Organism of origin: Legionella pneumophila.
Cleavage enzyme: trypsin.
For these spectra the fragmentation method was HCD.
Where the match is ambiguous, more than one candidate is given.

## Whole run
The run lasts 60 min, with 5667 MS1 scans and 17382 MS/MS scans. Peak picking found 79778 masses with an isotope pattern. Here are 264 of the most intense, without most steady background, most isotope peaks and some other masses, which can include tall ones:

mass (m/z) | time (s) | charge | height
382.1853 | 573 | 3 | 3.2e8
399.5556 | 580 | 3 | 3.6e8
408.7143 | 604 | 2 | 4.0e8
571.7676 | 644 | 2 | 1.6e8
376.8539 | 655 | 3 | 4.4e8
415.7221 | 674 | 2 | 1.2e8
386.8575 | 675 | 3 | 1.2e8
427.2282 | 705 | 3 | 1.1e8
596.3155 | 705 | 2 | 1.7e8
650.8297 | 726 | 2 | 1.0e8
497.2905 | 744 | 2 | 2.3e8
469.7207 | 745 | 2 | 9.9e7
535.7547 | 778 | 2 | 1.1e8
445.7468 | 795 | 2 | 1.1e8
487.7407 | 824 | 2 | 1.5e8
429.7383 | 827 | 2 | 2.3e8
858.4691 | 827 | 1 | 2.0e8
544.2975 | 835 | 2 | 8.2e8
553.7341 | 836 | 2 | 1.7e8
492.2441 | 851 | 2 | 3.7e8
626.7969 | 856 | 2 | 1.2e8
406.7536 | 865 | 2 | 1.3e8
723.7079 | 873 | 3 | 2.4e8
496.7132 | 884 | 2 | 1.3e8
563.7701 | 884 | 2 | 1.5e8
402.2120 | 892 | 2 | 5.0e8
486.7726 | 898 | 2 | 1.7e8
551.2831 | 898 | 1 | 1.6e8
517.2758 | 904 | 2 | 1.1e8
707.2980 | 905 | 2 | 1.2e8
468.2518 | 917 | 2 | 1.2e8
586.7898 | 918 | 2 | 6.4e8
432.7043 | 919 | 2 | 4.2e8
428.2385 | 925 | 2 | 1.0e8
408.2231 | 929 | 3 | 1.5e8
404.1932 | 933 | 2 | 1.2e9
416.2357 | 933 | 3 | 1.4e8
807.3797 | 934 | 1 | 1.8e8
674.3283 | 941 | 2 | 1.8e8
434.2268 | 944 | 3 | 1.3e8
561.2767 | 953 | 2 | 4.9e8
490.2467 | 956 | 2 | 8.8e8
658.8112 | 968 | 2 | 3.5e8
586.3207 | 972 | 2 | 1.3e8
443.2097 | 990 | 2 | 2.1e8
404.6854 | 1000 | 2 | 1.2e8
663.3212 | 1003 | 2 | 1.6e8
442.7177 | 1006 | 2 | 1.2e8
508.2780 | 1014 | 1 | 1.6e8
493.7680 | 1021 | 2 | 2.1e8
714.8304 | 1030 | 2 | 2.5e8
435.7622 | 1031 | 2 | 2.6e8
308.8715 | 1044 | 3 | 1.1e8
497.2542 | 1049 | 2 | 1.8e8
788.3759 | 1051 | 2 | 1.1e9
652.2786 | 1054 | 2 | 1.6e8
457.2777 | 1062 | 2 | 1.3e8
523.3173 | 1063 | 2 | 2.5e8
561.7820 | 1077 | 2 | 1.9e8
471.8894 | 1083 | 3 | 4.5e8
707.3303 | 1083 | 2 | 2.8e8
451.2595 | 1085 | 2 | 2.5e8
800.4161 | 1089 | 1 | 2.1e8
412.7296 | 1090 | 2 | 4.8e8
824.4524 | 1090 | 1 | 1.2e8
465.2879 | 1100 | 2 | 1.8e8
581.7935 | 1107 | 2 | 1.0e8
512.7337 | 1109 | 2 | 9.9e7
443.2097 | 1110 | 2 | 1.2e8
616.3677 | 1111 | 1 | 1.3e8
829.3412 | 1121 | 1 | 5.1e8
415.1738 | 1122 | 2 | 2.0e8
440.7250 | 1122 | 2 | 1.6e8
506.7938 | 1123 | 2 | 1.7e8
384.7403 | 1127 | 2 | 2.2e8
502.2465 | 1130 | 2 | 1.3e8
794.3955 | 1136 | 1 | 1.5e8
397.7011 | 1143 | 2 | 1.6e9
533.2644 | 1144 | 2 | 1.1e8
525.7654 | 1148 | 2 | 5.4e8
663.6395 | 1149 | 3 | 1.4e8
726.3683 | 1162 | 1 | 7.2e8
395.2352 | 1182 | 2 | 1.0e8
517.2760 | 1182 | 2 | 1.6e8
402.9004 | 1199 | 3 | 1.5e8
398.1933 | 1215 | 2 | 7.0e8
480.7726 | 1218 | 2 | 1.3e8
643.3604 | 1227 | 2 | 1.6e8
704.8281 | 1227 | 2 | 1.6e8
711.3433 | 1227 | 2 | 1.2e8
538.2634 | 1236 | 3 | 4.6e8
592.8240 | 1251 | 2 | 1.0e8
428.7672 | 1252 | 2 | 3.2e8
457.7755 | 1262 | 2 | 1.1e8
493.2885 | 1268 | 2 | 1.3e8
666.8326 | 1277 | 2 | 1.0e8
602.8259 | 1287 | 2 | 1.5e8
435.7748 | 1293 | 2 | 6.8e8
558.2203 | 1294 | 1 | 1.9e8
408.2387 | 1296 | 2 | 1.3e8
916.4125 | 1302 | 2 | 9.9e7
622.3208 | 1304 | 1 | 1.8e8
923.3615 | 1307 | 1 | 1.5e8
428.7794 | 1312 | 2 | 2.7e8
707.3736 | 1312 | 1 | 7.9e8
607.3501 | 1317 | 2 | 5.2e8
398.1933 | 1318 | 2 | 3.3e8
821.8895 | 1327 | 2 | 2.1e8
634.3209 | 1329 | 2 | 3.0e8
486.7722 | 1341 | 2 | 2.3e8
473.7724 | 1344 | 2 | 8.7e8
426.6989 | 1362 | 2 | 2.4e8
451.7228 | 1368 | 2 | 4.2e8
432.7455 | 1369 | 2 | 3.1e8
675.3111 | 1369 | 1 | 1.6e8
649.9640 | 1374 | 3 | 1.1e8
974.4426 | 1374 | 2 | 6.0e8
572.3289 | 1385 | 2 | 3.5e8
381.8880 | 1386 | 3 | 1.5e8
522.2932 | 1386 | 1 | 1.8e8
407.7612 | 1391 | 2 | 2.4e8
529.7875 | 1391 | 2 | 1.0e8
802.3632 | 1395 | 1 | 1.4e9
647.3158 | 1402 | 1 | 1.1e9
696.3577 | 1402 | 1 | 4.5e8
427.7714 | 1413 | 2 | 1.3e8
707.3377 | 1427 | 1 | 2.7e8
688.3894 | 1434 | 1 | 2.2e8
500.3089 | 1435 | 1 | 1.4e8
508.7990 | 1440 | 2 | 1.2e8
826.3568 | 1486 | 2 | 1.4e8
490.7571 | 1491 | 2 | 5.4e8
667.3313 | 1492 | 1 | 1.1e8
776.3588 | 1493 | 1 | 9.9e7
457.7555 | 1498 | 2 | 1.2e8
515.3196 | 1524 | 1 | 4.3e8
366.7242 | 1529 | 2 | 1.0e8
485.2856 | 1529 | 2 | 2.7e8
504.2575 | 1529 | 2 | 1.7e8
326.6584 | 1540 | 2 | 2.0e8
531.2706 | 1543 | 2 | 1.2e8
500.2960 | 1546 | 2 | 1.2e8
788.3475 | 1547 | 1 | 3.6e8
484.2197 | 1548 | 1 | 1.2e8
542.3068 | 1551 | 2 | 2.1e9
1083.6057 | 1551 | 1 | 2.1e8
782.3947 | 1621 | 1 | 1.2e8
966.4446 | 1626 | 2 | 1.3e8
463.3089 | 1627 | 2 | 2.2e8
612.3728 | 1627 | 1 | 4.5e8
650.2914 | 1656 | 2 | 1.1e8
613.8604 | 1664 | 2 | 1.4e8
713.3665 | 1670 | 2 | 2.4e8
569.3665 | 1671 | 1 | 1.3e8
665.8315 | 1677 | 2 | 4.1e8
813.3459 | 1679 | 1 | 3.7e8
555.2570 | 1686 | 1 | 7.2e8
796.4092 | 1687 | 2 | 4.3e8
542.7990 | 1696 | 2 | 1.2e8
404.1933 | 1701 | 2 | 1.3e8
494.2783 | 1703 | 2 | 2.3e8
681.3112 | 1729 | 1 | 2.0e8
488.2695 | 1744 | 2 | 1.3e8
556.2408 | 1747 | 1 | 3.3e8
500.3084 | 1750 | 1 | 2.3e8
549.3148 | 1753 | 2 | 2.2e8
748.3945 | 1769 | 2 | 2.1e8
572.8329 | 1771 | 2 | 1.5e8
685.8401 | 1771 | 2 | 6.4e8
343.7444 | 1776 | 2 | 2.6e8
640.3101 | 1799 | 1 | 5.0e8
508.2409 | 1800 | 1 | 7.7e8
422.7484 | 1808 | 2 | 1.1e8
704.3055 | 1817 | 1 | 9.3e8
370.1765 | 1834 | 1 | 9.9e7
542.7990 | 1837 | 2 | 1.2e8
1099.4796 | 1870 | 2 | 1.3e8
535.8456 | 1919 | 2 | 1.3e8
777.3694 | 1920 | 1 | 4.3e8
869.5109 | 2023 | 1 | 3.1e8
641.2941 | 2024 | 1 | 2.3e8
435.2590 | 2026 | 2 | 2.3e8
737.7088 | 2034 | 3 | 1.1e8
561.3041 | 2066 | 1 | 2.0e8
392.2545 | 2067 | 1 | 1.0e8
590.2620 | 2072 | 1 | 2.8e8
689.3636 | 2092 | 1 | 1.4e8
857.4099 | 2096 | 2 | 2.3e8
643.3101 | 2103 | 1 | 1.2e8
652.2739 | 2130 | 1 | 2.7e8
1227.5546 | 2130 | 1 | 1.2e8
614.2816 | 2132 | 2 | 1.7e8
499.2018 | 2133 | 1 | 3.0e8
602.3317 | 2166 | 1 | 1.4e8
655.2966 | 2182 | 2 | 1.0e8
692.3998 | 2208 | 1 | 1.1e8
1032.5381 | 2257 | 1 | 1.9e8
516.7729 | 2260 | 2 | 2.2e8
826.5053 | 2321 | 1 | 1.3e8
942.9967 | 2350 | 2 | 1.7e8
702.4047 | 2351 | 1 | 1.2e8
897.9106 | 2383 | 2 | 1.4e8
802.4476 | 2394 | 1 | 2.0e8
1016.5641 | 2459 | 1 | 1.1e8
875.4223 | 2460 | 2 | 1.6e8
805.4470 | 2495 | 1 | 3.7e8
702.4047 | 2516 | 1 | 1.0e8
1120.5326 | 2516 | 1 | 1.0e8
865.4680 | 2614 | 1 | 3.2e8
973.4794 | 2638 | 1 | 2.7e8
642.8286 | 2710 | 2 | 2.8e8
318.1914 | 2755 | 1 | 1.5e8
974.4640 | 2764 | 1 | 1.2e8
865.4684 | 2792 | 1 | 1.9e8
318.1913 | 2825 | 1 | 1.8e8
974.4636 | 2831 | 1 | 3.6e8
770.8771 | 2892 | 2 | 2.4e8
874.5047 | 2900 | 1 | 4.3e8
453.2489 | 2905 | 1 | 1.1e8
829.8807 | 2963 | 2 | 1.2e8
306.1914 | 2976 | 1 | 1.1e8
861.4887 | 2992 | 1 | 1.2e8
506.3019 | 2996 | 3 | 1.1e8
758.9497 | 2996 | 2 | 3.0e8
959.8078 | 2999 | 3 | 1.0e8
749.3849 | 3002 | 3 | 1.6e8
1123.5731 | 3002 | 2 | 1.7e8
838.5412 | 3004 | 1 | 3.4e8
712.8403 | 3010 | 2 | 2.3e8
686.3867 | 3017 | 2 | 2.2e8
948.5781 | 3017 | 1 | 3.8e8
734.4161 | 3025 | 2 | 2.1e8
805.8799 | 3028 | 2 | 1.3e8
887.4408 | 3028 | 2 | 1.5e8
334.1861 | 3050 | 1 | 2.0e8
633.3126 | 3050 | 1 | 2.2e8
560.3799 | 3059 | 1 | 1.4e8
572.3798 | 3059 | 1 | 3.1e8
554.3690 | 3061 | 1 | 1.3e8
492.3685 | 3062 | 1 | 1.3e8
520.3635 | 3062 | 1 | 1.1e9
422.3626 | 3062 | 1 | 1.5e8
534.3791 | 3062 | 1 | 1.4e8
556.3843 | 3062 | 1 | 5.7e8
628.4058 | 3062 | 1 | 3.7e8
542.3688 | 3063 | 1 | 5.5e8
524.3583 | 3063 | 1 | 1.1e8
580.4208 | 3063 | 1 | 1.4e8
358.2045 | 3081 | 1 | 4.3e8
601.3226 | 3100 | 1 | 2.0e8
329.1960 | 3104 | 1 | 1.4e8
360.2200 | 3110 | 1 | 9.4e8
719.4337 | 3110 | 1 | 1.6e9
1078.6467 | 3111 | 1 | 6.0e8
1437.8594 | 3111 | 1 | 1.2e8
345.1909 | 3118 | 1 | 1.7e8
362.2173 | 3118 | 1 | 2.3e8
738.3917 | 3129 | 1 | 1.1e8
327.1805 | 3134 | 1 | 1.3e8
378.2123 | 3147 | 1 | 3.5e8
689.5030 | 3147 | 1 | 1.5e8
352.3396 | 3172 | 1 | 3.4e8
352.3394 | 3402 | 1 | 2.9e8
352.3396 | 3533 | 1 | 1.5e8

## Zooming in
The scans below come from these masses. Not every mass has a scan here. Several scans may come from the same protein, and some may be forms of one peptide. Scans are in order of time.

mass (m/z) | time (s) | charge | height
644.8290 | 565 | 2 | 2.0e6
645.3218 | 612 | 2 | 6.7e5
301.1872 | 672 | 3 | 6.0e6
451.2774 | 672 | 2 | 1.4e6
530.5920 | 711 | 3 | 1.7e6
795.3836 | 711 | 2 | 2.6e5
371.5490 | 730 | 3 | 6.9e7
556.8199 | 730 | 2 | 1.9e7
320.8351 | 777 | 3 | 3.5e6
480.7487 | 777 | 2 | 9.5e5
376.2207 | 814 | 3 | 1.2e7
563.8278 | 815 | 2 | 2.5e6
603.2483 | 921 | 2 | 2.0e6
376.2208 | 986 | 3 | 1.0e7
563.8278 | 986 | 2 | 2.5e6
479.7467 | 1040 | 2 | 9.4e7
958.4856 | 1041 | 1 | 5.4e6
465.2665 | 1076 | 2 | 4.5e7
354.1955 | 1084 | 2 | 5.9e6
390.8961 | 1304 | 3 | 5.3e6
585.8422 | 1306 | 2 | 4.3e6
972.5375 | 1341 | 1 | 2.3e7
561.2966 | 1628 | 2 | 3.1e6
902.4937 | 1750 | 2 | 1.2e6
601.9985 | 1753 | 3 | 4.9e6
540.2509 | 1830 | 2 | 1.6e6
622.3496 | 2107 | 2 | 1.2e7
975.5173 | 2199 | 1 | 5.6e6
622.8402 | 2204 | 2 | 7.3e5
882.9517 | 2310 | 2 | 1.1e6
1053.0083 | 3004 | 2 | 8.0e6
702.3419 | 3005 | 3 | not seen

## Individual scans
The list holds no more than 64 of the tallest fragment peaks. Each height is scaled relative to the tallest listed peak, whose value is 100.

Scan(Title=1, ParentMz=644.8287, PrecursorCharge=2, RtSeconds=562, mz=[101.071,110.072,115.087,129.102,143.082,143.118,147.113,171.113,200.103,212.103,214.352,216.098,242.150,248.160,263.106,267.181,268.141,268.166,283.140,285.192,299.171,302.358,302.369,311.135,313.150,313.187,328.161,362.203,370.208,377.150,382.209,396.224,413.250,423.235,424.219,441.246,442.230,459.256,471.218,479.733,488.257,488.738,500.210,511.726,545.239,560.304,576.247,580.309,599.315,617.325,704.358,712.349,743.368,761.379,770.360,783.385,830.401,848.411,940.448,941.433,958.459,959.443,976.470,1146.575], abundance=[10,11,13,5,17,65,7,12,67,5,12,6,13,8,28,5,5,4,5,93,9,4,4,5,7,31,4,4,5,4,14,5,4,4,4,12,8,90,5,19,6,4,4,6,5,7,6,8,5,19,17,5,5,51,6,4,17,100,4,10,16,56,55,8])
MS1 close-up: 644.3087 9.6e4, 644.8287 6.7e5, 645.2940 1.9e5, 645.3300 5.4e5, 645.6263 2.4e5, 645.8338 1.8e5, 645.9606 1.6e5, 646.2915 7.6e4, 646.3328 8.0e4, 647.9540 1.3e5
Suggested sequence: AAGIQSGSGTPNTK (prob. 99%)
Source protein: Large ribosomal subunit protein uL11 (rplK, Q5ZYQ4)
Matched peaks: 101.071 Imm-Q; 115.087 a2; 129.102 y1-H2O; 143.082 b2; 143.118 int GI-CO; 147.113 y1; 171.113 int GI; 200.103 b3; 212.103 int PN; 216.098 int QS; 242.150 int IQ; 248.160 y2; 285.192 a4; 299.171 int GIQ; 313.150 int TPN; 313.187 b4; 362.203 y3; 370.208 int AGIQ; 413.250 a5; 423.235 b5-H2O; 424.219 b5-NH3; 441.246 b5; 442.230 y4-NH3; 459.256 y4; 479.733 y10-H2O²⁺; 488.738 y10²⁺; 560.304 y5; 599.315 y6-H2O; 617.325 y6; 704.358 y7; 743.368 y8-H2O; 761.379 y8; 830.401 b10; 848.411 y9; 958.459 y10-H2O; 959.443 y10-NH3; 976.470 y10; 1146.575 y12

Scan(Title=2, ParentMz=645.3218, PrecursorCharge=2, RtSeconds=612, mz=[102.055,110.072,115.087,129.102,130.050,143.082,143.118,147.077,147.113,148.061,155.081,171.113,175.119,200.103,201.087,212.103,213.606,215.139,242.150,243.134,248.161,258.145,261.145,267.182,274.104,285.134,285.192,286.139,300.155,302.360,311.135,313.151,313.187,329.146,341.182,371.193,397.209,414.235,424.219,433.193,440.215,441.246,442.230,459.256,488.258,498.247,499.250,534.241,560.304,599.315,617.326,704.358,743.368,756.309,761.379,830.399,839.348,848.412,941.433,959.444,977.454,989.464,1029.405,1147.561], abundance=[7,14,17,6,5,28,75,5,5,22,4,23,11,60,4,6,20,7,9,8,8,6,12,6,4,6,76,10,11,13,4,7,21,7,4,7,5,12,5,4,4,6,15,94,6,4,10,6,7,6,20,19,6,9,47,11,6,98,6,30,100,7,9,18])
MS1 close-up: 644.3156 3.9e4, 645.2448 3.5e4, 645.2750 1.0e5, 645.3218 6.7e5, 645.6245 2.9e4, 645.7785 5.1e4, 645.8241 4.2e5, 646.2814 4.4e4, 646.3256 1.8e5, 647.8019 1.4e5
Against scan 1, the neutral mass is about 0.99 Da heavier. The peaks in common include that scan's y1, y2, y4, y5, y6, y7, y8 and y9. Moved by the same mass: that scan's b5 to 442.230, y10 to 977.454, y12 to 1147.561.
Suggested sequence: AAGIQ(deam)SGSGTPNTK (prob. 99%)
Source protein: Large ribosomal subunit protein uL11 (rplK, Q5ZYQ4)
Matched peaks: 115.087 a2; 129.102 y1-H2O; 143.082 b2; 143.118 int GI-CO; 147.113 y1; 171.113 int GI; 200.103 b3; 212.103 int PN; 215.139 int IQ(deam)-CO; 242.150 int AGI; 243.134 int IQ(deam); 248.161 y2; 274.104 int Q(deam)SG; 285.192 a4; 300.155 int GIQ(deam); 313.151 int TPN; 313.187 b4; 371.193 int AGIQ(deam); 414.235 a5; 424.219 b5-H2O; 441.246 y4-H2O; 442.230 b5; 459.256 y4; 560.304 y5; 599.315 y6-H2O; 617.326 y6; 704.358 y7; 743.368 y8-H2O; 761.379 y8; 830.399 y9-H2O; 848.412 y9; 959.444 y10-H2O; 977.454 y10; 1147.561 y12

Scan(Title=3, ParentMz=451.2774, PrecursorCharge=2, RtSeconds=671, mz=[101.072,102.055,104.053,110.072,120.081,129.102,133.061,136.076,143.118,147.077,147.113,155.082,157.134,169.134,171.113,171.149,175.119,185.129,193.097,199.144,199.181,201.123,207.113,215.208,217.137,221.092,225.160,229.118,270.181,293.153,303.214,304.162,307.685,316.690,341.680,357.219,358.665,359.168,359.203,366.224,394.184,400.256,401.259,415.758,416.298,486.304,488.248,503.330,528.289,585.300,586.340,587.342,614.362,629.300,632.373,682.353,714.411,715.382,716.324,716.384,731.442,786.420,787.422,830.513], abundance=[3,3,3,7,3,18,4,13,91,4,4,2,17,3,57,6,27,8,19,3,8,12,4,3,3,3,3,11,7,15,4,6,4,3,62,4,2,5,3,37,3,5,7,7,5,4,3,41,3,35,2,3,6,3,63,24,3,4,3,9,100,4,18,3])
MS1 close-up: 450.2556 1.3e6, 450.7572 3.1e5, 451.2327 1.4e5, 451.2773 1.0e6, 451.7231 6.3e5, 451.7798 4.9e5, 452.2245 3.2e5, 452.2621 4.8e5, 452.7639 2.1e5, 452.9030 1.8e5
Suggested sequence: AVVESLKR (prob. 99%)
Source protein: Dihydrolipoyllysine-residue succinyltransferase component of 2-oxoglutarate dehydrogenase complex (sucB, Q5ZY40)
Matched peaks: 102.055 Imm-E; 143.118 a2; 171.113 b2; 171.149 int VV-CO; 175.119 y1; 199.144 int VV; 201.123 int SL; 229.118 int VE; 270.181 b3; 303.214 y2; 307.685 y5-H2O²⁺; 316.690 y5²⁺; 357.219 y6-H2O²⁺; 366.224 y6²⁺; 415.758 y7²⁺; 416.298 y3; 486.304 y4-NH3; 503.330 y4; 614.362 y5-H2O; 632.373 y5; 714.411 y6-NH3; 731.442 y6; 830.513 y7

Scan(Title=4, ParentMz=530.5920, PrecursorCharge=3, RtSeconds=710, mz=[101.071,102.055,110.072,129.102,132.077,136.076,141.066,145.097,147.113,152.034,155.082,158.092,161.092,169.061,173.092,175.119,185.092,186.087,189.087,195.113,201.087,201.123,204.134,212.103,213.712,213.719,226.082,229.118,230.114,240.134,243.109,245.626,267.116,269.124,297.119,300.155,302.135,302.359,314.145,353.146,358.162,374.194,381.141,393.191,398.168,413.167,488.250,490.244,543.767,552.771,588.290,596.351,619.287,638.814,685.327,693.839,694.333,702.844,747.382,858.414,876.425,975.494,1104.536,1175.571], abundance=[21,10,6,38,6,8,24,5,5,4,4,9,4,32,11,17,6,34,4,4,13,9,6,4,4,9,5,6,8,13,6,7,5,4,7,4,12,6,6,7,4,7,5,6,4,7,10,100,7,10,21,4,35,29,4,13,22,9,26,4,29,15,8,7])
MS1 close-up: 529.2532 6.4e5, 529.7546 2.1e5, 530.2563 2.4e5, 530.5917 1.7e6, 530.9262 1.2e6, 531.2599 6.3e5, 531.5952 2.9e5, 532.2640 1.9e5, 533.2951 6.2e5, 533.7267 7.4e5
Suggested sequence: ANQTAEVQ(deam)KEPSMR (prob. 99%)
Source protein: Dihydrolipoyllysine-residue succinyltransferase component of 2-oxoglutarate dehydrogenase complex (sucB, Q5ZY40)
Matched peaks: 101.071 Imm-Q; 102.055 Imm-E; 145.097 int TA-CO; 155.082 int TA-H2O; 158.092 a2; 169.061 b2-NH3; 173.092 int TA; 175.119 y1; 185.092 int PS; 186.087 b2; 201.087 int AE; 201.123 int EV-CO; 212.103 int QT-H2O; 229.118 int EV; 230.114 int QT; 243.109 int NQ; 245.626 y4²⁺; 297.119 b3-NH3; 300.155 int AEV; 302.135 int TAE; 314.145 b3; 358.162 int EVQ(deam); 374.194 y6²⁺; 393.191 y3; 398.168 b4-NH3; 488.250 y8²⁺; 490.244 y4; 543.767 y9-H2O²⁺; 552.771 y9²⁺; 588.290 y10²⁺; 619.287 y5; 638.814 y11²⁺; 693.839 y12-H2O²⁺; 694.333 y12-NH3²⁺; 702.844 y12²⁺; 747.382 y6; 858.414 y7-H2O; 876.425 y7; 975.494 y8; 1104.536 y9; 1175.571 y10

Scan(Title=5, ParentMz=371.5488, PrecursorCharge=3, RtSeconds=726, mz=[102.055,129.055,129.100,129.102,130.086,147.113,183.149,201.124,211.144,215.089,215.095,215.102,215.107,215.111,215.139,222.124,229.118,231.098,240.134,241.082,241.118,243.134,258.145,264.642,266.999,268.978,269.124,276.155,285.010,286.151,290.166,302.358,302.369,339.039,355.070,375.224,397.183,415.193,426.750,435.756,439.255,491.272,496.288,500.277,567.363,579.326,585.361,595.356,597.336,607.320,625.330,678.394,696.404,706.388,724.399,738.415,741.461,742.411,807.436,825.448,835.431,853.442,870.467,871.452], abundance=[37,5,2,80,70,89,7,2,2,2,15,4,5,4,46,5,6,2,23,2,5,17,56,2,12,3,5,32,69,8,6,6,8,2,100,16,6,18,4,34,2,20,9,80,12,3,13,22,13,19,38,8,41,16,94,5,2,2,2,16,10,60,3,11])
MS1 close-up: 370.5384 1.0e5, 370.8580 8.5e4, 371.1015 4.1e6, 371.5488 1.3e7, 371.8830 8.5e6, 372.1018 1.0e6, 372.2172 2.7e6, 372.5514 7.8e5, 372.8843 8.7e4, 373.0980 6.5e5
Suggested sequence: IEERPIVEK (prob. 99%)
Source protein: Dihydrolipoyllysine-residue succinyltransferase component of 2-oxoglutarate dehydrogenase complex (sucB, Q5ZY40)
Matched peaks: 102.055 Imm-E; 129.102 y1-H2O; 130.086 y1-NH3; 147.113 y1; 183.149 int PI-CO; 201.124 int VE-CO; 211.144 int PI; 215.139 a2; 229.118 int VE; 243.134 b2; 258.145 y2-H2O; 264.642 b4²⁺; 276.155 y2; 286.151 int ER; 375.224 y3; 397.183 int EER-H2O; 415.193 int EER; 426.750 y7-H2O²⁺; 435.756 y7²⁺; 439.255 int PIVE; 491.272 y8-H2O²⁺; 496.288 int ERPI; 500.277 y8²⁺; 585.361 y5; 597.336 a5; 607.320 b5-H2O; 625.330 b5; 738.415 b6; 741.461 y6

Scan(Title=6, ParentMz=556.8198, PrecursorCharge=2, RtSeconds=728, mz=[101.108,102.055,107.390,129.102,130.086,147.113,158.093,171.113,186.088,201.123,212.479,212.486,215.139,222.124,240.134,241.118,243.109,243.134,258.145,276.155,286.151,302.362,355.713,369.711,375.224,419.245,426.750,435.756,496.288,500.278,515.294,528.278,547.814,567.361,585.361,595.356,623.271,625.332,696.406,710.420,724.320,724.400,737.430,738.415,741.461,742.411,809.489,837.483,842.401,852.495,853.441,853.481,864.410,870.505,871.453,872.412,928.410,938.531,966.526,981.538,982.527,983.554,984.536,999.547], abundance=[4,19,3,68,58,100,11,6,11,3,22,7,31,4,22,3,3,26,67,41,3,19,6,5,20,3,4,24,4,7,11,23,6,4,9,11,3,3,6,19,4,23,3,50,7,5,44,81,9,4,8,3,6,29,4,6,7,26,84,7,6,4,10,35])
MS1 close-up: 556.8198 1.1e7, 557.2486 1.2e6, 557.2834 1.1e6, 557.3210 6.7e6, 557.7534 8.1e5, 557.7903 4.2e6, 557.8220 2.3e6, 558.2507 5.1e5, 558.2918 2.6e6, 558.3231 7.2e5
Same neutral mass as scan 5, at another charge and at about the same time. The peaks in common include that scan's b6, y1, y2, y3, y5, y6, y7²⁺ and y8²⁺.
Suggested sequence: IEERPIVEK (prob. 99%)
Source protein: Dihydrolipoyllysine-residue succinyltransferase component of 2-oxoglutarate dehydrogenase complex (sucB, Q5ZY40)
Matched peaks: 101.108 Imm-K; 102.055 Imm-E; 129.102 y1-H2O; 130.086 y1-NH3; 147.113 y1; 215.139 a2; 243.134 b2; 258.145 y2-H2O; 276.155 y2; 286.151 int ER; 369.711 b6²⁺; 375.224 y3; 419.245 b7²⁺; 426.750 y7-H2O²⁺; 435.756 y7²⁺; 496.288 int ERPI; 500.278 y8²⁺; 528.278 b4; 547.814 p-H2O²⁺; 585.361 y5; 625.332 b5; 710.420 a6; 738.415 b6; 741.461 y6; 809.489 a7; 837.483 b7; 852.495 y7-H2O; 853.481 y7-NH3; 870.505 y7; 938.531 a8; 966.526 b8; 981.538 y8-H2O; 982.527 y8-NH3; 999.547 y8

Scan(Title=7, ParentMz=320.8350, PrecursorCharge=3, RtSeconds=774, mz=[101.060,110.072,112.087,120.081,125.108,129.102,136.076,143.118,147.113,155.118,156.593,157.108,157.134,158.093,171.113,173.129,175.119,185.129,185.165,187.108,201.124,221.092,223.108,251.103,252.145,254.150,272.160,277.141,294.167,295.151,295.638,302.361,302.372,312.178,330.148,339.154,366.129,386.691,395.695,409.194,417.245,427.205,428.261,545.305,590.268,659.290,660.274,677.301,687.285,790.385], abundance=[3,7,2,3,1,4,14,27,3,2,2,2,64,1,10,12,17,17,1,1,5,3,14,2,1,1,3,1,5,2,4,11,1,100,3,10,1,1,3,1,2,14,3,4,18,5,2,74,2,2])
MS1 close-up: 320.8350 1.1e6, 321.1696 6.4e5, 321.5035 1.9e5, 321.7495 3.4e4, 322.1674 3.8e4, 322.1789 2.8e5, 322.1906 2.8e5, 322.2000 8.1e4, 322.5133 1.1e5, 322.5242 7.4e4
Suggested sequence: VALSYDHR (prob. 99%)
Source protein: Dihydrolipoyllysine-residue succinyltransferase component of 2-oxoglutarate dehydrogenase complex (sucB, Q5ZY40)
Matched peaks: 110.072 Imm-H; 112.087 Imm-R-NH3; 136.076 Imm-Y; 143.118 a2; 156.593 y2²⁺; 157.108 y1-H2O; 157.134 int AL-CO; 158.093 y1-NH3; 171.113 b2; 173.129 int LS-CO; 175.119 y1; 185.129 int AL; 201.124 int LS; 223.108 int SY-CO; 251.103 int SY; 254.150 int ALS-H2O; 272.160 int ALS; 294.167 y2-H2O; 295.151 y2-NH3; 295.638 y4²⁺; 312.178 y2; 330.148 y5-H2O²⁺; 339.154 y5²⁺; 366.129 int SYD; 386.691 y6-H2O²⁺; 395.695 y6²⁺; 409.194 y3-H2O; 427.205 y3; 590.268 y4; 659.290 y5-H2O; 660.274 y5-NH3; 677.301 y5; 790.385 y6

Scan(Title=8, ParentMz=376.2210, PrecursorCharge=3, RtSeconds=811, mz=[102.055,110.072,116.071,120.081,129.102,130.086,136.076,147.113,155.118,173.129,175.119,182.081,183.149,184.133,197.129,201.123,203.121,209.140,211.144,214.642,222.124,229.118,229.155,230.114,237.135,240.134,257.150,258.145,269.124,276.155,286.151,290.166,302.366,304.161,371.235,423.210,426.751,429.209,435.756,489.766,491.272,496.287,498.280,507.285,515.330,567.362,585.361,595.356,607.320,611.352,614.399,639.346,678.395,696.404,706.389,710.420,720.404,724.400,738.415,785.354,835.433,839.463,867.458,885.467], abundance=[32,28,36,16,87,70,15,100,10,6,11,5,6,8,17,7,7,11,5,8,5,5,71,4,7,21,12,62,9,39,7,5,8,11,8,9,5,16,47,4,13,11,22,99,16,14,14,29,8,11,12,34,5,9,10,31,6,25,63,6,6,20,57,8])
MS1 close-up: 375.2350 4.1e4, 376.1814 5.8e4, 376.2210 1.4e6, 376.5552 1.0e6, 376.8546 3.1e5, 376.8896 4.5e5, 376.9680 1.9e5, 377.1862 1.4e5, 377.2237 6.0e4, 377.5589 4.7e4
Compared with scan 6, the neutral mass is about 14.02 Da heavier. The peaks in common include that scan's y1, y2, y5 and y7²⁺. Shifted by that mass, divided by the ion's charge: that scan's b2 to 257.150, b5 to 639.346, y8²⁺ to 507.285.
Suggested sequence: IE(me)ERPIVEK (prob. 90%)
Source protein: Dihydrolipoyllysine-residue succinyltransferase component of 2-oxoglutarate dehydrogenase complex (sucB, Q5ZY40)
Matched peaks: 102.055 Imm-E; 129.102 y1-H2O; 130.086 y1-NH3; 147.113 y1; 183.149 int PI-CO; 201.123 int VE-CO; 211.144 int PI; 229.118 int VE; 229.155 a2; 257.150 b2; 258.145 y2-H2O; 276.155 y2; 286.151 int ER; 371.235 y6²⁺; 426.751 y7-H2O²⁺; 429.209 int E(me)ER; 435.756 y7²⁺; 496.287 int ERPI; 498.280 y8-H2O²⁺; 507.285 y8²⁺; 585.361 y5; 611.352 a5; 639.346 b5

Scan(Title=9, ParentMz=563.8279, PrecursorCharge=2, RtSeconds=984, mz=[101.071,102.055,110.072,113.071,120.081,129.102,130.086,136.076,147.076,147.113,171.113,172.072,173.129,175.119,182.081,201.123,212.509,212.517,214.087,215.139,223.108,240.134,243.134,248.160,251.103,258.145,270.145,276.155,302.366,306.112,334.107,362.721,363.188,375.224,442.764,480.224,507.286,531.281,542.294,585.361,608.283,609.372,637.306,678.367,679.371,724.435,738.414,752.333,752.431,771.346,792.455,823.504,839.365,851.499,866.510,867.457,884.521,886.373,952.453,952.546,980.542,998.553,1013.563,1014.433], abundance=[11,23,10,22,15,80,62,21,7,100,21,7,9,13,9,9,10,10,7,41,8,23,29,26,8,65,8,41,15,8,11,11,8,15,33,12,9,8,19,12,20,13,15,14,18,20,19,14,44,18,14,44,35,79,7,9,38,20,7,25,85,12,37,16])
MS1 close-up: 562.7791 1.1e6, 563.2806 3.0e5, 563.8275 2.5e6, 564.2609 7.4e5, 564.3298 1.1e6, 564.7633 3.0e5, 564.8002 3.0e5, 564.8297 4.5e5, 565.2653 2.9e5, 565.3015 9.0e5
The same neutral mass as scan 8, in a different charge state, but 3 min later. A modification may sit on another residue here, which would move the fragments between the two sites. Shared peaks include scan 8's y1, y2, y5 and y8²⁺.
Suggested sequence: IEE(me)RPIVEK (prob. 90%)
Source protein: Dihydrolipoyllysine-residue succinyltransferase component of 2-oxoglutarate dehydrogenase complex (sucB, Q5ZY40)
Matched peaks: 102.055 Imm-E; 129.102 y1-H2O; 130.086 y1-NH3; 147.113 y1; 215.139 a2; 243.134 b2; 258.145 y2-H2O; 276.155 y2; 362.721 y6-NH3²⁺; 375.224 y3; 442.764 y7²⁺; 507.286 y8²⁺; 542.294 b4; 585.361 y5; 724.435 y6-NH3; 752.431 b6; 823.504 a7; 851.499 b7; 866.510 y7-H2O; 884.521 y7; 952.546 a8; 980.542 b8; 1013.563 y8

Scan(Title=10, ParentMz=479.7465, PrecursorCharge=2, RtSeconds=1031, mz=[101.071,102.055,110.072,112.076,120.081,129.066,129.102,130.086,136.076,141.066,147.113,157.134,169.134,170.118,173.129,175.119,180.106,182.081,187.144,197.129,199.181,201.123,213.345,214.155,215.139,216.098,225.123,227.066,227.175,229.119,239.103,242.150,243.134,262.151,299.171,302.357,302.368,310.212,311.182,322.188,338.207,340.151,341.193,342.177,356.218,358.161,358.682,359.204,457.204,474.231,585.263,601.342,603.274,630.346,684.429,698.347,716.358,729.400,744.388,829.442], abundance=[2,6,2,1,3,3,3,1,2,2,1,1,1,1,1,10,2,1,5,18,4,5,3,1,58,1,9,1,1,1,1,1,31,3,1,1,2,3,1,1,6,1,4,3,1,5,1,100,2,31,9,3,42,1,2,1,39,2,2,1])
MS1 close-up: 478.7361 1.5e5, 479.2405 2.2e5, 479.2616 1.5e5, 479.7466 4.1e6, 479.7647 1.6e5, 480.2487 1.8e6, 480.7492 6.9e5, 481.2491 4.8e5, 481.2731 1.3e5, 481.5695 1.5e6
Suggested sequence: ELLEDPSR (prob. 99%)
Source protein: Dihydrolipoyllysine-residue succinyltransferase component of 2-oxoglutarate dehydrogenase complex (sucB, Q5ZY40)
Matched peaks: 102.055 a1; 175.119 y1; 199.181 int LL-CO; 215.139 a2; 225.123 b2-H2O; 227.175 int LL; 243.134 b2; 262.151 y2; 338.207 b3-H2O; 340.151 int LED-H2O; 341.193 y3-H2O; 342.177 y3-NH3; 356.218 b3; 358.161 int LED; 358.682 y6²⁺; 359.204 y3; 457.204 y4-NH3; 474.231 y4; 585.263 y5-H2O; 603.274 y5; 698.347 y6-H2O; 716.358 y6; 829.442 y7

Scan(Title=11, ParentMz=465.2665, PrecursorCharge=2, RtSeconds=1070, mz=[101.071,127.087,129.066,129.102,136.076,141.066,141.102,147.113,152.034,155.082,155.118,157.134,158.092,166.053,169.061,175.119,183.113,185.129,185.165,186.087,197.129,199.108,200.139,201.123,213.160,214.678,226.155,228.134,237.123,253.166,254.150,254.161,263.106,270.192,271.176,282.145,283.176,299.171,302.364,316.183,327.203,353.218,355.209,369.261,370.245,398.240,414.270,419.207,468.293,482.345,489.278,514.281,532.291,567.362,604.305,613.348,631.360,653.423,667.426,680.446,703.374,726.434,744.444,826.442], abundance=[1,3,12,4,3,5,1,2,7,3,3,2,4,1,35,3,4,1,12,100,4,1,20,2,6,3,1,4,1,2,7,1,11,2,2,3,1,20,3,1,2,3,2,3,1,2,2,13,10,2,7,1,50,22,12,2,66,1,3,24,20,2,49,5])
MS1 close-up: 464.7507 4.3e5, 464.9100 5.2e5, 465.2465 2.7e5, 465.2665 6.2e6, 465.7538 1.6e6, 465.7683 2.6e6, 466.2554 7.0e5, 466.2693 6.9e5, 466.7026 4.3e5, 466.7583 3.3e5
Suggested sequence: GQIVIRPM(ox) (prob. 99%)
Source protein: Dihydrolipoyllysine-residue succinyltransferase component of 2-oxoglutarate dehydrogenase complex (sucB, Q5ZY40)
Matched peaks: 101.071 Imm-Q; 158.092 a2; 166.053 y1; 169.061 b2-NH3; 185.165 int IV-CO; 186.087 b2; 199.108 y2-CH4SO; 213.160 int IV; 254.161 int RP; 263.106 y2; 270.192 int IR; 271.176 a3; 282.145 b3-NH3; 299.171 b3; 316.183 y5²⁺; 355.209 y3-CH4SO; 369.261 int VIR; 370.245 a4; 398.240 b4; 419.207 y3; 468.293 y4-CH4SO; 482.345 int IVIR; 514.281 y4-H2O; 532.291 y4; 567.362 y5-CH4SO; 631.360 y5; 667.426 b6; 680.446 y6-CH4SO; 744.444 y6

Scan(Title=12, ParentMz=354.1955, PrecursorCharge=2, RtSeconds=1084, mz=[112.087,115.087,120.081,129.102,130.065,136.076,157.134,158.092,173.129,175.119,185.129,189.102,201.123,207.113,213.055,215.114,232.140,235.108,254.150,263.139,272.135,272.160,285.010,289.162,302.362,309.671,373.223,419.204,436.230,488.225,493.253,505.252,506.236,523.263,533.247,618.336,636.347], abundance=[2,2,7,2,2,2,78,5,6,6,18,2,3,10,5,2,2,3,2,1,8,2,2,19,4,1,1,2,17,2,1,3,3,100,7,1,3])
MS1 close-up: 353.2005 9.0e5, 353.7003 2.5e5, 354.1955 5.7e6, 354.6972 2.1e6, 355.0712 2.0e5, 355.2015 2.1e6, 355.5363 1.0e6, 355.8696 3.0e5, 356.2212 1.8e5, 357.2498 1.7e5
Suggested sequence: ALSFGGR (prob. 99%)
Source protein: Dihydrolipoyllysine-residue succinyltransferase component of 2-oxoglutarate dehydrogenase complex (sucB, Q5ZY40)
Matched peaks: 112.087 Imm-R-NH3; 120.081 Imm-F; 157.134 a2; 158.092 y1-NH3; 173.129 int LS-CO; 175.119 y1; 185.129 b2; 201.123 int LS; 207.113 int SF-CO; 215.114 y2-NH3; 232.140 y2; 235.108 int SF; 254.150 b3-H2O; 272.135 y3-NH3; 272.160 b3; 289.162 y3; 309.671 y6-H2O²⁺; 419.204 y4-NH3; 436.230 y4; 505.252 y5-H2O; 506.236 y5-NH3; 523.263 y5; 618.336 y6-H2O; 636.347 y6

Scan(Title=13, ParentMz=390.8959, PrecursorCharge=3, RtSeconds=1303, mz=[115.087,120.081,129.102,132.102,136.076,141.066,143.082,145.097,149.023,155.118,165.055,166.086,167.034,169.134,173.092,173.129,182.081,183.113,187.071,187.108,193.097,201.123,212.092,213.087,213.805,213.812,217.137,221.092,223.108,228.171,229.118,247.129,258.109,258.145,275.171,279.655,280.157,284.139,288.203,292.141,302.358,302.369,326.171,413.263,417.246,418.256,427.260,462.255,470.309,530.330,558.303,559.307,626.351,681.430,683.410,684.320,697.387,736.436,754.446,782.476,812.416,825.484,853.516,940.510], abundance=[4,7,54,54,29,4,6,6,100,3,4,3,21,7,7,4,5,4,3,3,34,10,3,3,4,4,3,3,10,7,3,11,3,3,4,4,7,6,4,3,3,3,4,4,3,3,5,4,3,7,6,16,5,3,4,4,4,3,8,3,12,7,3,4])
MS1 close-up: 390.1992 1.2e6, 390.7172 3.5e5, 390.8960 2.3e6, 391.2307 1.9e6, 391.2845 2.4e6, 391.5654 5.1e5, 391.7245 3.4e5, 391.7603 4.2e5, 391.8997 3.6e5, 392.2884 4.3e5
Suggested sequence: VKKPDLTAADL (prob. 99%)
Source protein: Large ribosomal subunit protein uL11 (rplK, Q5ZYQ4)
Matched peaks: 132.102 y1; 228.171 b2; 229.118 y2-H2O; 247.129 y2; 418.256 b8-H2O²⁺; 427.260 b8²⁺; 681.430 b6; 782.476 b7; 853.516 b8

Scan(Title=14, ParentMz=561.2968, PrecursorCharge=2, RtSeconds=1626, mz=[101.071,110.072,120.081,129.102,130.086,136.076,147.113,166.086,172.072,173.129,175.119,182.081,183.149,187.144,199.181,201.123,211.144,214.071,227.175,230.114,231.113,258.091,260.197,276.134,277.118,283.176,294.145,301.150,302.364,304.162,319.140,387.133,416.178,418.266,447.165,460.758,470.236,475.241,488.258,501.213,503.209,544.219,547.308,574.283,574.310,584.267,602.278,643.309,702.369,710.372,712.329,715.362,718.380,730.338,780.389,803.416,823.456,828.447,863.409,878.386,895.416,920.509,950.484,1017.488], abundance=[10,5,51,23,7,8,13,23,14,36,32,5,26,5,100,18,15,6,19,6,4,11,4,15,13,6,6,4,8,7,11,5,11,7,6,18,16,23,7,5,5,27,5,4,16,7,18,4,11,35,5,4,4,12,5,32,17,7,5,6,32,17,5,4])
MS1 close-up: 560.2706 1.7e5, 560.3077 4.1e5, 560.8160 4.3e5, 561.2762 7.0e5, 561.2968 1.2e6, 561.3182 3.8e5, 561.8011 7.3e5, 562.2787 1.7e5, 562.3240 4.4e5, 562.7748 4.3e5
Suggested sequence: LIDGKDSVQF (prob. 65%)
Source protein: Dihydrolipoyllysine-residue succinyltransferase component of 2-oxoglutarate dehydrogenase complex (sucB, Q5ZY40), if the peptide is right
Matched peaks: 101.071 Imm-Q; 120.081 Imm-F; 166.086 y1; 199.181 a2; 227.175 b2; 276.134 y2-H2O; 277.118 y2-NH3; 294.145 y2; 301.150 int DGK; 416.178 int DGKD; 780.389 y7; 828.447 b8; 878.386 y8-NH3; 895.416 y8

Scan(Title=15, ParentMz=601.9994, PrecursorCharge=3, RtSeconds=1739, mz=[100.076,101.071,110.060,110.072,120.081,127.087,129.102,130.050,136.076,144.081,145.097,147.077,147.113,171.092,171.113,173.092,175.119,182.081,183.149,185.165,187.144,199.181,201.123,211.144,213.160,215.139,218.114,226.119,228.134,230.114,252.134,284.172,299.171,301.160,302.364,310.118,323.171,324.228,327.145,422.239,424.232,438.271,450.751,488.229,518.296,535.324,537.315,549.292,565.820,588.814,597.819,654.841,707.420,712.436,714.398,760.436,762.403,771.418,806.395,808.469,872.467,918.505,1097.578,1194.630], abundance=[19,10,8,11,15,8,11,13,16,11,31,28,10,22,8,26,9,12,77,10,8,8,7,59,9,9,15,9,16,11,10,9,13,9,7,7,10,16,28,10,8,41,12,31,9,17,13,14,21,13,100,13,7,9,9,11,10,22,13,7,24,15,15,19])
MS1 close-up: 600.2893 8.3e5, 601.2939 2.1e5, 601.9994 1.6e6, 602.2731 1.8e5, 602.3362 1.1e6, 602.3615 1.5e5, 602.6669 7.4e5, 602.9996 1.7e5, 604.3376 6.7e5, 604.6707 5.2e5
Suggested sequence: ATPIINPPQTGILGM(ox)HK (prob. 99%)
Source protein: Dihydrolipoyllysine-residue succinyltransferase component of 2-oxoglutarate dehydrogenase complex (sucB, Q5ZY40)
Matched peaks: 101.071 Imm-Q; 110.072 Imm-H; 129.102 y1-H2O; 145.097 a2; 147.113 y1; 173.092 b2; 252.134 b3-H2O; 284.172 y2; 301.160 y5²⁺; 323.171 int PPQ; 324.228 int PII; 422.239 int INPP; 424.232 y4-CH4SO; 438.271 int PIIN; 488.229 y4; 535.324 int PIINP; 537.315 y5-CH4SO; 549.292 y10²⁺; 565.820 y11-CH4SO²⁺; 588.814 y11-H2O²⁺; 597.819 y11²⁺; 654.841 y12²⁺; 707.420 y7-CH4SO; 714.398 y6; 771.418 y7; 808.469 y8-CH4SO; 872.467 y8; 1097.578 y10; 1194.630 y11

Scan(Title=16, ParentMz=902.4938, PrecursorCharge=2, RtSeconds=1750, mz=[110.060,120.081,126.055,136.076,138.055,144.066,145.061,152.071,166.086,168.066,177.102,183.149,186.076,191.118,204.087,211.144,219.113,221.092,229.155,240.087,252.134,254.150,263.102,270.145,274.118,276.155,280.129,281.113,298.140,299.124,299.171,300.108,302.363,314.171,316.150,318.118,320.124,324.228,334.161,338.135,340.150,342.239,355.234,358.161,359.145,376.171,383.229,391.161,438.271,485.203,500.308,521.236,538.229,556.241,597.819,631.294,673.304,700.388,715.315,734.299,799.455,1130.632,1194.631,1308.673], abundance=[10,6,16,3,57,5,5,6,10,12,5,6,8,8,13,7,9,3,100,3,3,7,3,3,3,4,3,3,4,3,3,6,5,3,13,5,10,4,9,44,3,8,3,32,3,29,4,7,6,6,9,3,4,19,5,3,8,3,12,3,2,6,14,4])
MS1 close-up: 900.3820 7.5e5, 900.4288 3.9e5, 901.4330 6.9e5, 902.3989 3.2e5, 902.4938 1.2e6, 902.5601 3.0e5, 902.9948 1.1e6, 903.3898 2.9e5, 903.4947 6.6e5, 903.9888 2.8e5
Suggested sequence: ATPIINPPQTGILGM(ox)HK (prob. 55%)
Source protein: Dihydrolipoyllysine-residue succinyltransferase component of 2-oxoglutarate dehydrogenase complex (sucB, Q5ZY40), if the peptide is right
Matched peaks: 252.134 b3-H2O; 270.145 b3; 355.234 a4; 383.229 b4; 597.819 y11²⁺; 1130.632 y11-CH4SO; 1194.631 y11; 1308.673 y12

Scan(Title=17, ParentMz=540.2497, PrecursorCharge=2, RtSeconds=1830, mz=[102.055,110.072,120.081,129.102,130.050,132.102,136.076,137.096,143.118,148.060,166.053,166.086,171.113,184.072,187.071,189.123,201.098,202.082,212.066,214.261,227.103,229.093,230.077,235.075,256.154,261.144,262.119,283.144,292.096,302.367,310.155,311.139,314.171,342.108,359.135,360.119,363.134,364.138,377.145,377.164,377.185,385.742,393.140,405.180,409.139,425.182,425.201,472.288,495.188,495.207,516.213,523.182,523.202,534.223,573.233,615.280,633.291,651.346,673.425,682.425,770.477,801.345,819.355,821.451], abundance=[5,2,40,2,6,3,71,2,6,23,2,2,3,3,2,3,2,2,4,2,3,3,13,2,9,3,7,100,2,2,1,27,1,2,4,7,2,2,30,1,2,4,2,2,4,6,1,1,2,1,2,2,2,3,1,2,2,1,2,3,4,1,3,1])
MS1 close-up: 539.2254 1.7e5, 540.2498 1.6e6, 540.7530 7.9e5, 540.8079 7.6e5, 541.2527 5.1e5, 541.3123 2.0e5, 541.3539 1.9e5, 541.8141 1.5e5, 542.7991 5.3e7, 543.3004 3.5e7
Suggested sequence: SM(ox)GIEVEGLE (prob. 90%)
Source protein: Large ribosomal subunit protein uL11 (rplK, Q5ZYQ4)
Matched peaks: 102.055 Imm-E; 130.050 y1-H2O; 148.060 y1; 235.075 b2; 261.144 y2; 292.096 b3; 377.185 a4; 405.180 b4; 516.213 b5-H2O; 534.223 b5; 615.280 b6-H2O; 633.291 b6; 801.345 b8-H2O; 819.355 b8

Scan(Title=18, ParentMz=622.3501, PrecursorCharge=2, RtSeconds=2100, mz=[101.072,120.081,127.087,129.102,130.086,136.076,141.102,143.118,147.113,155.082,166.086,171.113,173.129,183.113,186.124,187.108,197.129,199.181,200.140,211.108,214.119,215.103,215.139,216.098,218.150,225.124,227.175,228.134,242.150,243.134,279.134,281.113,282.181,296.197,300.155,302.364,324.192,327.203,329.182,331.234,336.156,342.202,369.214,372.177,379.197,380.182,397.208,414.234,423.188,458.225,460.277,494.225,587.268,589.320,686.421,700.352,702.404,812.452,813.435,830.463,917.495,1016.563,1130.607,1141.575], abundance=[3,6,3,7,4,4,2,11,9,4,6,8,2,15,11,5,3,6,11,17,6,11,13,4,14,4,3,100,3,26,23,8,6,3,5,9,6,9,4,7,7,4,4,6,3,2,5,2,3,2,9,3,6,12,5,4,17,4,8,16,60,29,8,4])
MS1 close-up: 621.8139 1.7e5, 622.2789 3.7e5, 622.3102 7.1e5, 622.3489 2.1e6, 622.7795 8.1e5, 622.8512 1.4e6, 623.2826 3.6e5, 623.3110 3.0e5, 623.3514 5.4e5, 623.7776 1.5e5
Suggested sequence: LNVSQLEEIAK (prob. 99%)
Source protein: Large ribosomal subunit protein uL11 (rplK, Q5ZYQ4)
Matched peaks: 101.072 Imm-Q; 129.102 y1-H2O; 130.086 y1-NH3; 147.113 y1; 186.124 int NV-CO; 187.108 int VS; 200.140 a2; 211.108 b2-NH3; 214.119 int NV; 215.139 int LE-CO; 216.098 int SQ; 218.150 y2; 225.124 int LE-H2O; 228.134 b2; 242.150 int QL; 243.134 int LE; 327.203 b3; 329.182 int SQL; 331.234 y3; 372.177 int LEE; 397.208 b4-NH3; 414.234 b4; 458.225 int SQLE; 460.277 y4; 589.320 y5; 702.404 y6; 812.452 y7-H2O; 813.435 y7-NH3; 830.463 y7; 917.495 y8; 1016.563 y9; 1130.607 y10

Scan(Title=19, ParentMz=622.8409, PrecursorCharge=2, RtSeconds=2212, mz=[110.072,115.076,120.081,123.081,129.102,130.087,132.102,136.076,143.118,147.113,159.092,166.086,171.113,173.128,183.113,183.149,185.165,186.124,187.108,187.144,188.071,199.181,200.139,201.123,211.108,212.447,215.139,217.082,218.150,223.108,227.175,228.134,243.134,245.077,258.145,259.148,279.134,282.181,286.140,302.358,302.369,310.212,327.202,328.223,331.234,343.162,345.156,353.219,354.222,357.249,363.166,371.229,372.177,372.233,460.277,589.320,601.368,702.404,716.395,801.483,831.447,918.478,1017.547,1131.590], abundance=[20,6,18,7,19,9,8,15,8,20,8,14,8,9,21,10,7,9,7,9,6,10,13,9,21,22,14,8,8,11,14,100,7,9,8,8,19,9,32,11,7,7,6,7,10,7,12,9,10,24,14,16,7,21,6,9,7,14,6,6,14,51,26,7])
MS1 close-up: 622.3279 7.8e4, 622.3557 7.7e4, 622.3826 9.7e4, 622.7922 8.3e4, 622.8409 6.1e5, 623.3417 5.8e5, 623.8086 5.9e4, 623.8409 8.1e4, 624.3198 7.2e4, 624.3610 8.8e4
Against scan 18, the neutral mass is about 0.98 Da heavier. Recurring here: scan 18's b2, b3, y1, y2, y3, y4, y5 and y6. Moved by the same mass: scan 18's y7 to 831.447, y8 to 918.478, y9 to 1017.547, y10 to 1131.590.
Suggested sequence: LNVSQ(deam)LEEIAK (prob. 99%)
Source protein: Large ribosomal subunit protein uL11 (rplK, Q5ZYQ4)
Matched peaks: 129.102 y1-H2O; 130.087 y1-NH3; 147.113 y1; 200.139 a2; 201.123 y2-NH3; 211.108 b2-NH3; 218.150 y2; 228.134 b2; 327.202 b3; 331.234 y3; 372.177 int Q(deam)LE; 460.277 y4; 589.320 y5; 702.404 y6; 831.447 y7; 918.478 y8; 1017.547 y9; 1131.590 y10

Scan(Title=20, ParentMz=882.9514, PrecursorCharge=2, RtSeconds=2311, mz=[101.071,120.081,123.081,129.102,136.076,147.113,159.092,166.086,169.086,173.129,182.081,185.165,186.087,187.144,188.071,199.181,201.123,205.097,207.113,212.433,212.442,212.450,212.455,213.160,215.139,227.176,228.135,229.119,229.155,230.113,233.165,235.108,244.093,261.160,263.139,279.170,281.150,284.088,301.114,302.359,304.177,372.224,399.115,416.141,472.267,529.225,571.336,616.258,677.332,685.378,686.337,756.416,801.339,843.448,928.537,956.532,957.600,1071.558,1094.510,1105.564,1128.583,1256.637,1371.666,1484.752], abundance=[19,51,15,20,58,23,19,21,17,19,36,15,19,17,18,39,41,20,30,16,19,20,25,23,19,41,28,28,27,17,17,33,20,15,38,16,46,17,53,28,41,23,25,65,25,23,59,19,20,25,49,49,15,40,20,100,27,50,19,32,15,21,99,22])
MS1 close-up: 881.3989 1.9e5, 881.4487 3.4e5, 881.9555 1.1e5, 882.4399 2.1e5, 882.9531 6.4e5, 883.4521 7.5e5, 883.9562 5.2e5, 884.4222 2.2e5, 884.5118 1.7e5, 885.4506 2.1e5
Suggested sequence: RFPAVNASIDGQDIVY (prob. 99%)
Source protein: Dihydrolipoyllysine-residue succinyltransferase component of 2-oxoglutarate dehydrogenase complex (sucB, Q5ZY40)
Matched peaks: 101.071 Imm-Q; 120.081 Imm-F; 136.076 Imm-Y; 173.129 int SI-CO; 182.081 y1; 185.165 int IV-CO; 186.087 int NA; 201.123 int SI; 213.160 int IV; 229.119 int ID; 244.093 int QD; 263.139 y2-H2O; 281.150 y2; 301.114 int DGQ; 304.177 b2; 416.141 int DGQD; 472.267 b4; 571.336 b5; 677.332 b13-H2O²⁺; 685.378 b6; 686.337 b13²⁺; 756.416 b7; 843.448 b8; 928.537 a9; 956.532 b9; 1071.558 b10; 1128.583 b11; 1256.637 b12; 1371.666 b13; 1484.752 b14

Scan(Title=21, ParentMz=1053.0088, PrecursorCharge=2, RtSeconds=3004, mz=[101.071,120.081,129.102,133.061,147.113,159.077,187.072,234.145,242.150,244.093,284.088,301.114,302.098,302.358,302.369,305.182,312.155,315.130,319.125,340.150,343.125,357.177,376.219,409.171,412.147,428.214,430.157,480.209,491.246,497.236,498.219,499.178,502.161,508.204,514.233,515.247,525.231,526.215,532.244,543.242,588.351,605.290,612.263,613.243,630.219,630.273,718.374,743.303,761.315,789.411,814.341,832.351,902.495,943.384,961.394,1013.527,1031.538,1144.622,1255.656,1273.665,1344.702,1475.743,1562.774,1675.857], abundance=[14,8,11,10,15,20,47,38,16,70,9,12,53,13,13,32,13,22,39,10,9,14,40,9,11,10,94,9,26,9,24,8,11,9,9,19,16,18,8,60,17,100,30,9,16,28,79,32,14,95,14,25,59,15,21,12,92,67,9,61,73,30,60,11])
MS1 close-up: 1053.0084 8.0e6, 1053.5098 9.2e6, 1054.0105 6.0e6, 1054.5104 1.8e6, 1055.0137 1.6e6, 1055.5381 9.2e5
Suggested sequence: DADQLSMAEIELAINDAASK (prob. 99%)
Source protein: Dihydrolipoyllysine-residue succinyltransferase component of 2-oxoglutarate dehydrogenase complex (sucB, Q5ZY40)
Matched peaks: 101.071 Imm-Q; 129.102 y1-H2O; 147.113 y1; 159.077 a2; 187.072 b2; 234.145 y2; 242.150 int QL; 244.093 int DQ; 284.088 b3-H2O; 301.114 int NDA; 302.098 b3; 305.182 y3; 315.130 int ADQ; 357.177 int DQL; 376.219 y4; 412.147 b4-H2O; 428.214 int ADQL; 430.157 b4; 491.246 y5; 515.247 a5; 525.231 b5-H2O; 526.215 b5-NH3; 543.242 b5; 605.290 y6; 612.263 b6-H2O; 613.243 b6-NH3; 630.273 b6; 718.374 y7; 743.303 b7-H2O; 761.315 b7; 789.411 y8; 814.341 b8-H2O; 832.351 b8; 902.495 y9; 943.384 b9-H2O; 961.394 b9; 1013.527 y10-H2O; 1031.538 y10; 1144.622 y11; 1255.656 y12-H2O; 1273.665 y12; 1344.702 y13; 1475.743 y14; 1562.774 y15; 1675.857 y16

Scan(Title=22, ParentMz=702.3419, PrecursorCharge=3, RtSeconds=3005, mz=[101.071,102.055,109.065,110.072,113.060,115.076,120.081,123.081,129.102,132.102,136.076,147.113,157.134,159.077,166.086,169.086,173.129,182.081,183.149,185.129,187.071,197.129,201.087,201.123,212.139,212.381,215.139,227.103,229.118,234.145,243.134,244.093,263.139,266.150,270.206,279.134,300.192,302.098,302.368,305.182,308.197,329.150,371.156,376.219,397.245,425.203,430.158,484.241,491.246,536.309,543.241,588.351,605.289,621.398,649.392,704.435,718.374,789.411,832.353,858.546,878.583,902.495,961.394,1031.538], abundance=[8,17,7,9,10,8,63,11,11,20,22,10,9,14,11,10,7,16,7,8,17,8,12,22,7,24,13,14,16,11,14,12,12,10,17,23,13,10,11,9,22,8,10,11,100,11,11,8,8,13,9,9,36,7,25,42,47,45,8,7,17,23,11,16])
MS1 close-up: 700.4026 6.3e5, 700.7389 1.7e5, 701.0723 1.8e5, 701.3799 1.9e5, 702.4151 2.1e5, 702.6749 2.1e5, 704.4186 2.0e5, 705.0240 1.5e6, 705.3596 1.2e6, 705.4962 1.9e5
The same neutral mass as scan 21, in a different charge state and at about the same time. The peaks in common include scan 21's y3, y4, y5, y6, y7, y8, y9 and y10.
Suggested sequence: DADQLSMAEIELAINDAASK (prob. 99%)
Source protein: Dihydrolipoyllysine-residue succinyltransferase component of 2-oxoglutarate dehydrogenase complex (sucB, Q5ZY40)
Matched peaks: 101.071 Imm-Q; 102.055 Imm-E; 129.102 y1-H2O; 147.113 y1; 159.077 a2; 187.071 b2; 234.145 y2; 302.098 b3; 305.182 y3; 376.219 y4; 430.158 b4; 491.246 y5; 543.241 b5; 605.289 y6; 718.374 y7; 789.411 y8; 832.353 b8; 902.495 y9; 961.394 b9; 1031.538 y10

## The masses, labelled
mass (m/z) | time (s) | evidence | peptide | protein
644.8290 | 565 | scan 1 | AAGIQSGSGTPNTK | rplK
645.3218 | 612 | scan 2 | AAGIQ(deam)SGSGTPNTK | rplK
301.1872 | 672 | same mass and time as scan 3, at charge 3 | AVVESLKR | sucB
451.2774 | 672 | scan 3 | AVVESLKR | sucB
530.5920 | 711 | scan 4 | ANQTAEVQ(deam)KEPSMR | sucB
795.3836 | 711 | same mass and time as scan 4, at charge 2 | ANQTAEVQ(deam)KEPSMR | sucB
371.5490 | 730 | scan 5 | IEERPIVEK | sucB
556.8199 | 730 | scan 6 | IEERPIVEK | sucB
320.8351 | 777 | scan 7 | VALSYDHR | sucB
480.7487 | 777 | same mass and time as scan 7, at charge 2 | VALSYDHR | sucB
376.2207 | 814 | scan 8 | IE(me)ERPIVEK | sucB
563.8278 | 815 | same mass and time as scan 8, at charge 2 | IE(me)ERPIVEK | sucB
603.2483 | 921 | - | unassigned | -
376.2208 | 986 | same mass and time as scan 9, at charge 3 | IEE(me)RPIVEK | sucB
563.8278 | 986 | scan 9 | IEE(me)RPIVEK | sucB
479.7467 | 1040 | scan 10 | ELLEDPSR | sucB
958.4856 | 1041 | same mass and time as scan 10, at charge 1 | ELLEDPSR | sucB
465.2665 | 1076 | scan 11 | GQIVIRPM(ox) | sucB
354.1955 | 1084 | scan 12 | ALSFGGR | sucB
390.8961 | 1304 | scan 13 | VKKPDLTAADL | rplK
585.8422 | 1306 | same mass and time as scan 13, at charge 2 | VKKPDLTAADL | rplK
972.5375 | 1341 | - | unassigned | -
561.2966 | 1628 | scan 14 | LIDGKDSVQF (uncertain) | sucB, if the peptide is right
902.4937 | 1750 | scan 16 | ATPIINPPQTGILGM(ox)HK (uncertain) | sucB, if the peptide is right
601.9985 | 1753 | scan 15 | ATPIINPPQTGILGM(ox)HK | sucB
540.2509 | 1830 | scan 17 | SM(ox)GIEVEGLE | rplK
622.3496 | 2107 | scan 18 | LNVSQLEEIAK | rplK
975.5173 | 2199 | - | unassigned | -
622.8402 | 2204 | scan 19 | LNVSQ(deam)LEEIAK | rplK
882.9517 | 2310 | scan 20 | RFPAVNASIDGQDIVY | sucB
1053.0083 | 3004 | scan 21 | DADQLSMAEIELAINDAASK | sucB
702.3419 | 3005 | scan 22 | DADQLSMAEIELAINDAASK | sucB

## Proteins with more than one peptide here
- Scans 1, 2, 13, 17, 18 and 19: 4 peptides of Large ribosomal subunit protein uL11 (rplK, Q5ZYQ4). These scans cover residues 83-96, 101-122 and 135-144 of its 144 residues.
- Scans 3, 4, 5, 6, 7, 8, 9, 10, 11, 12, 15, 20, 21 and 22: 10 peptides of Dihydrolipoyllysine-residue succinyltransferase component of 2-oxoglutarate dehydrogenase complex (sucB, Q5ZY40). These scans cover residues 158-178, 245-267, 290-309, 338-371, 374-381 and 397-404 of its 409 residues. Scans 14 and 16 may belong here too.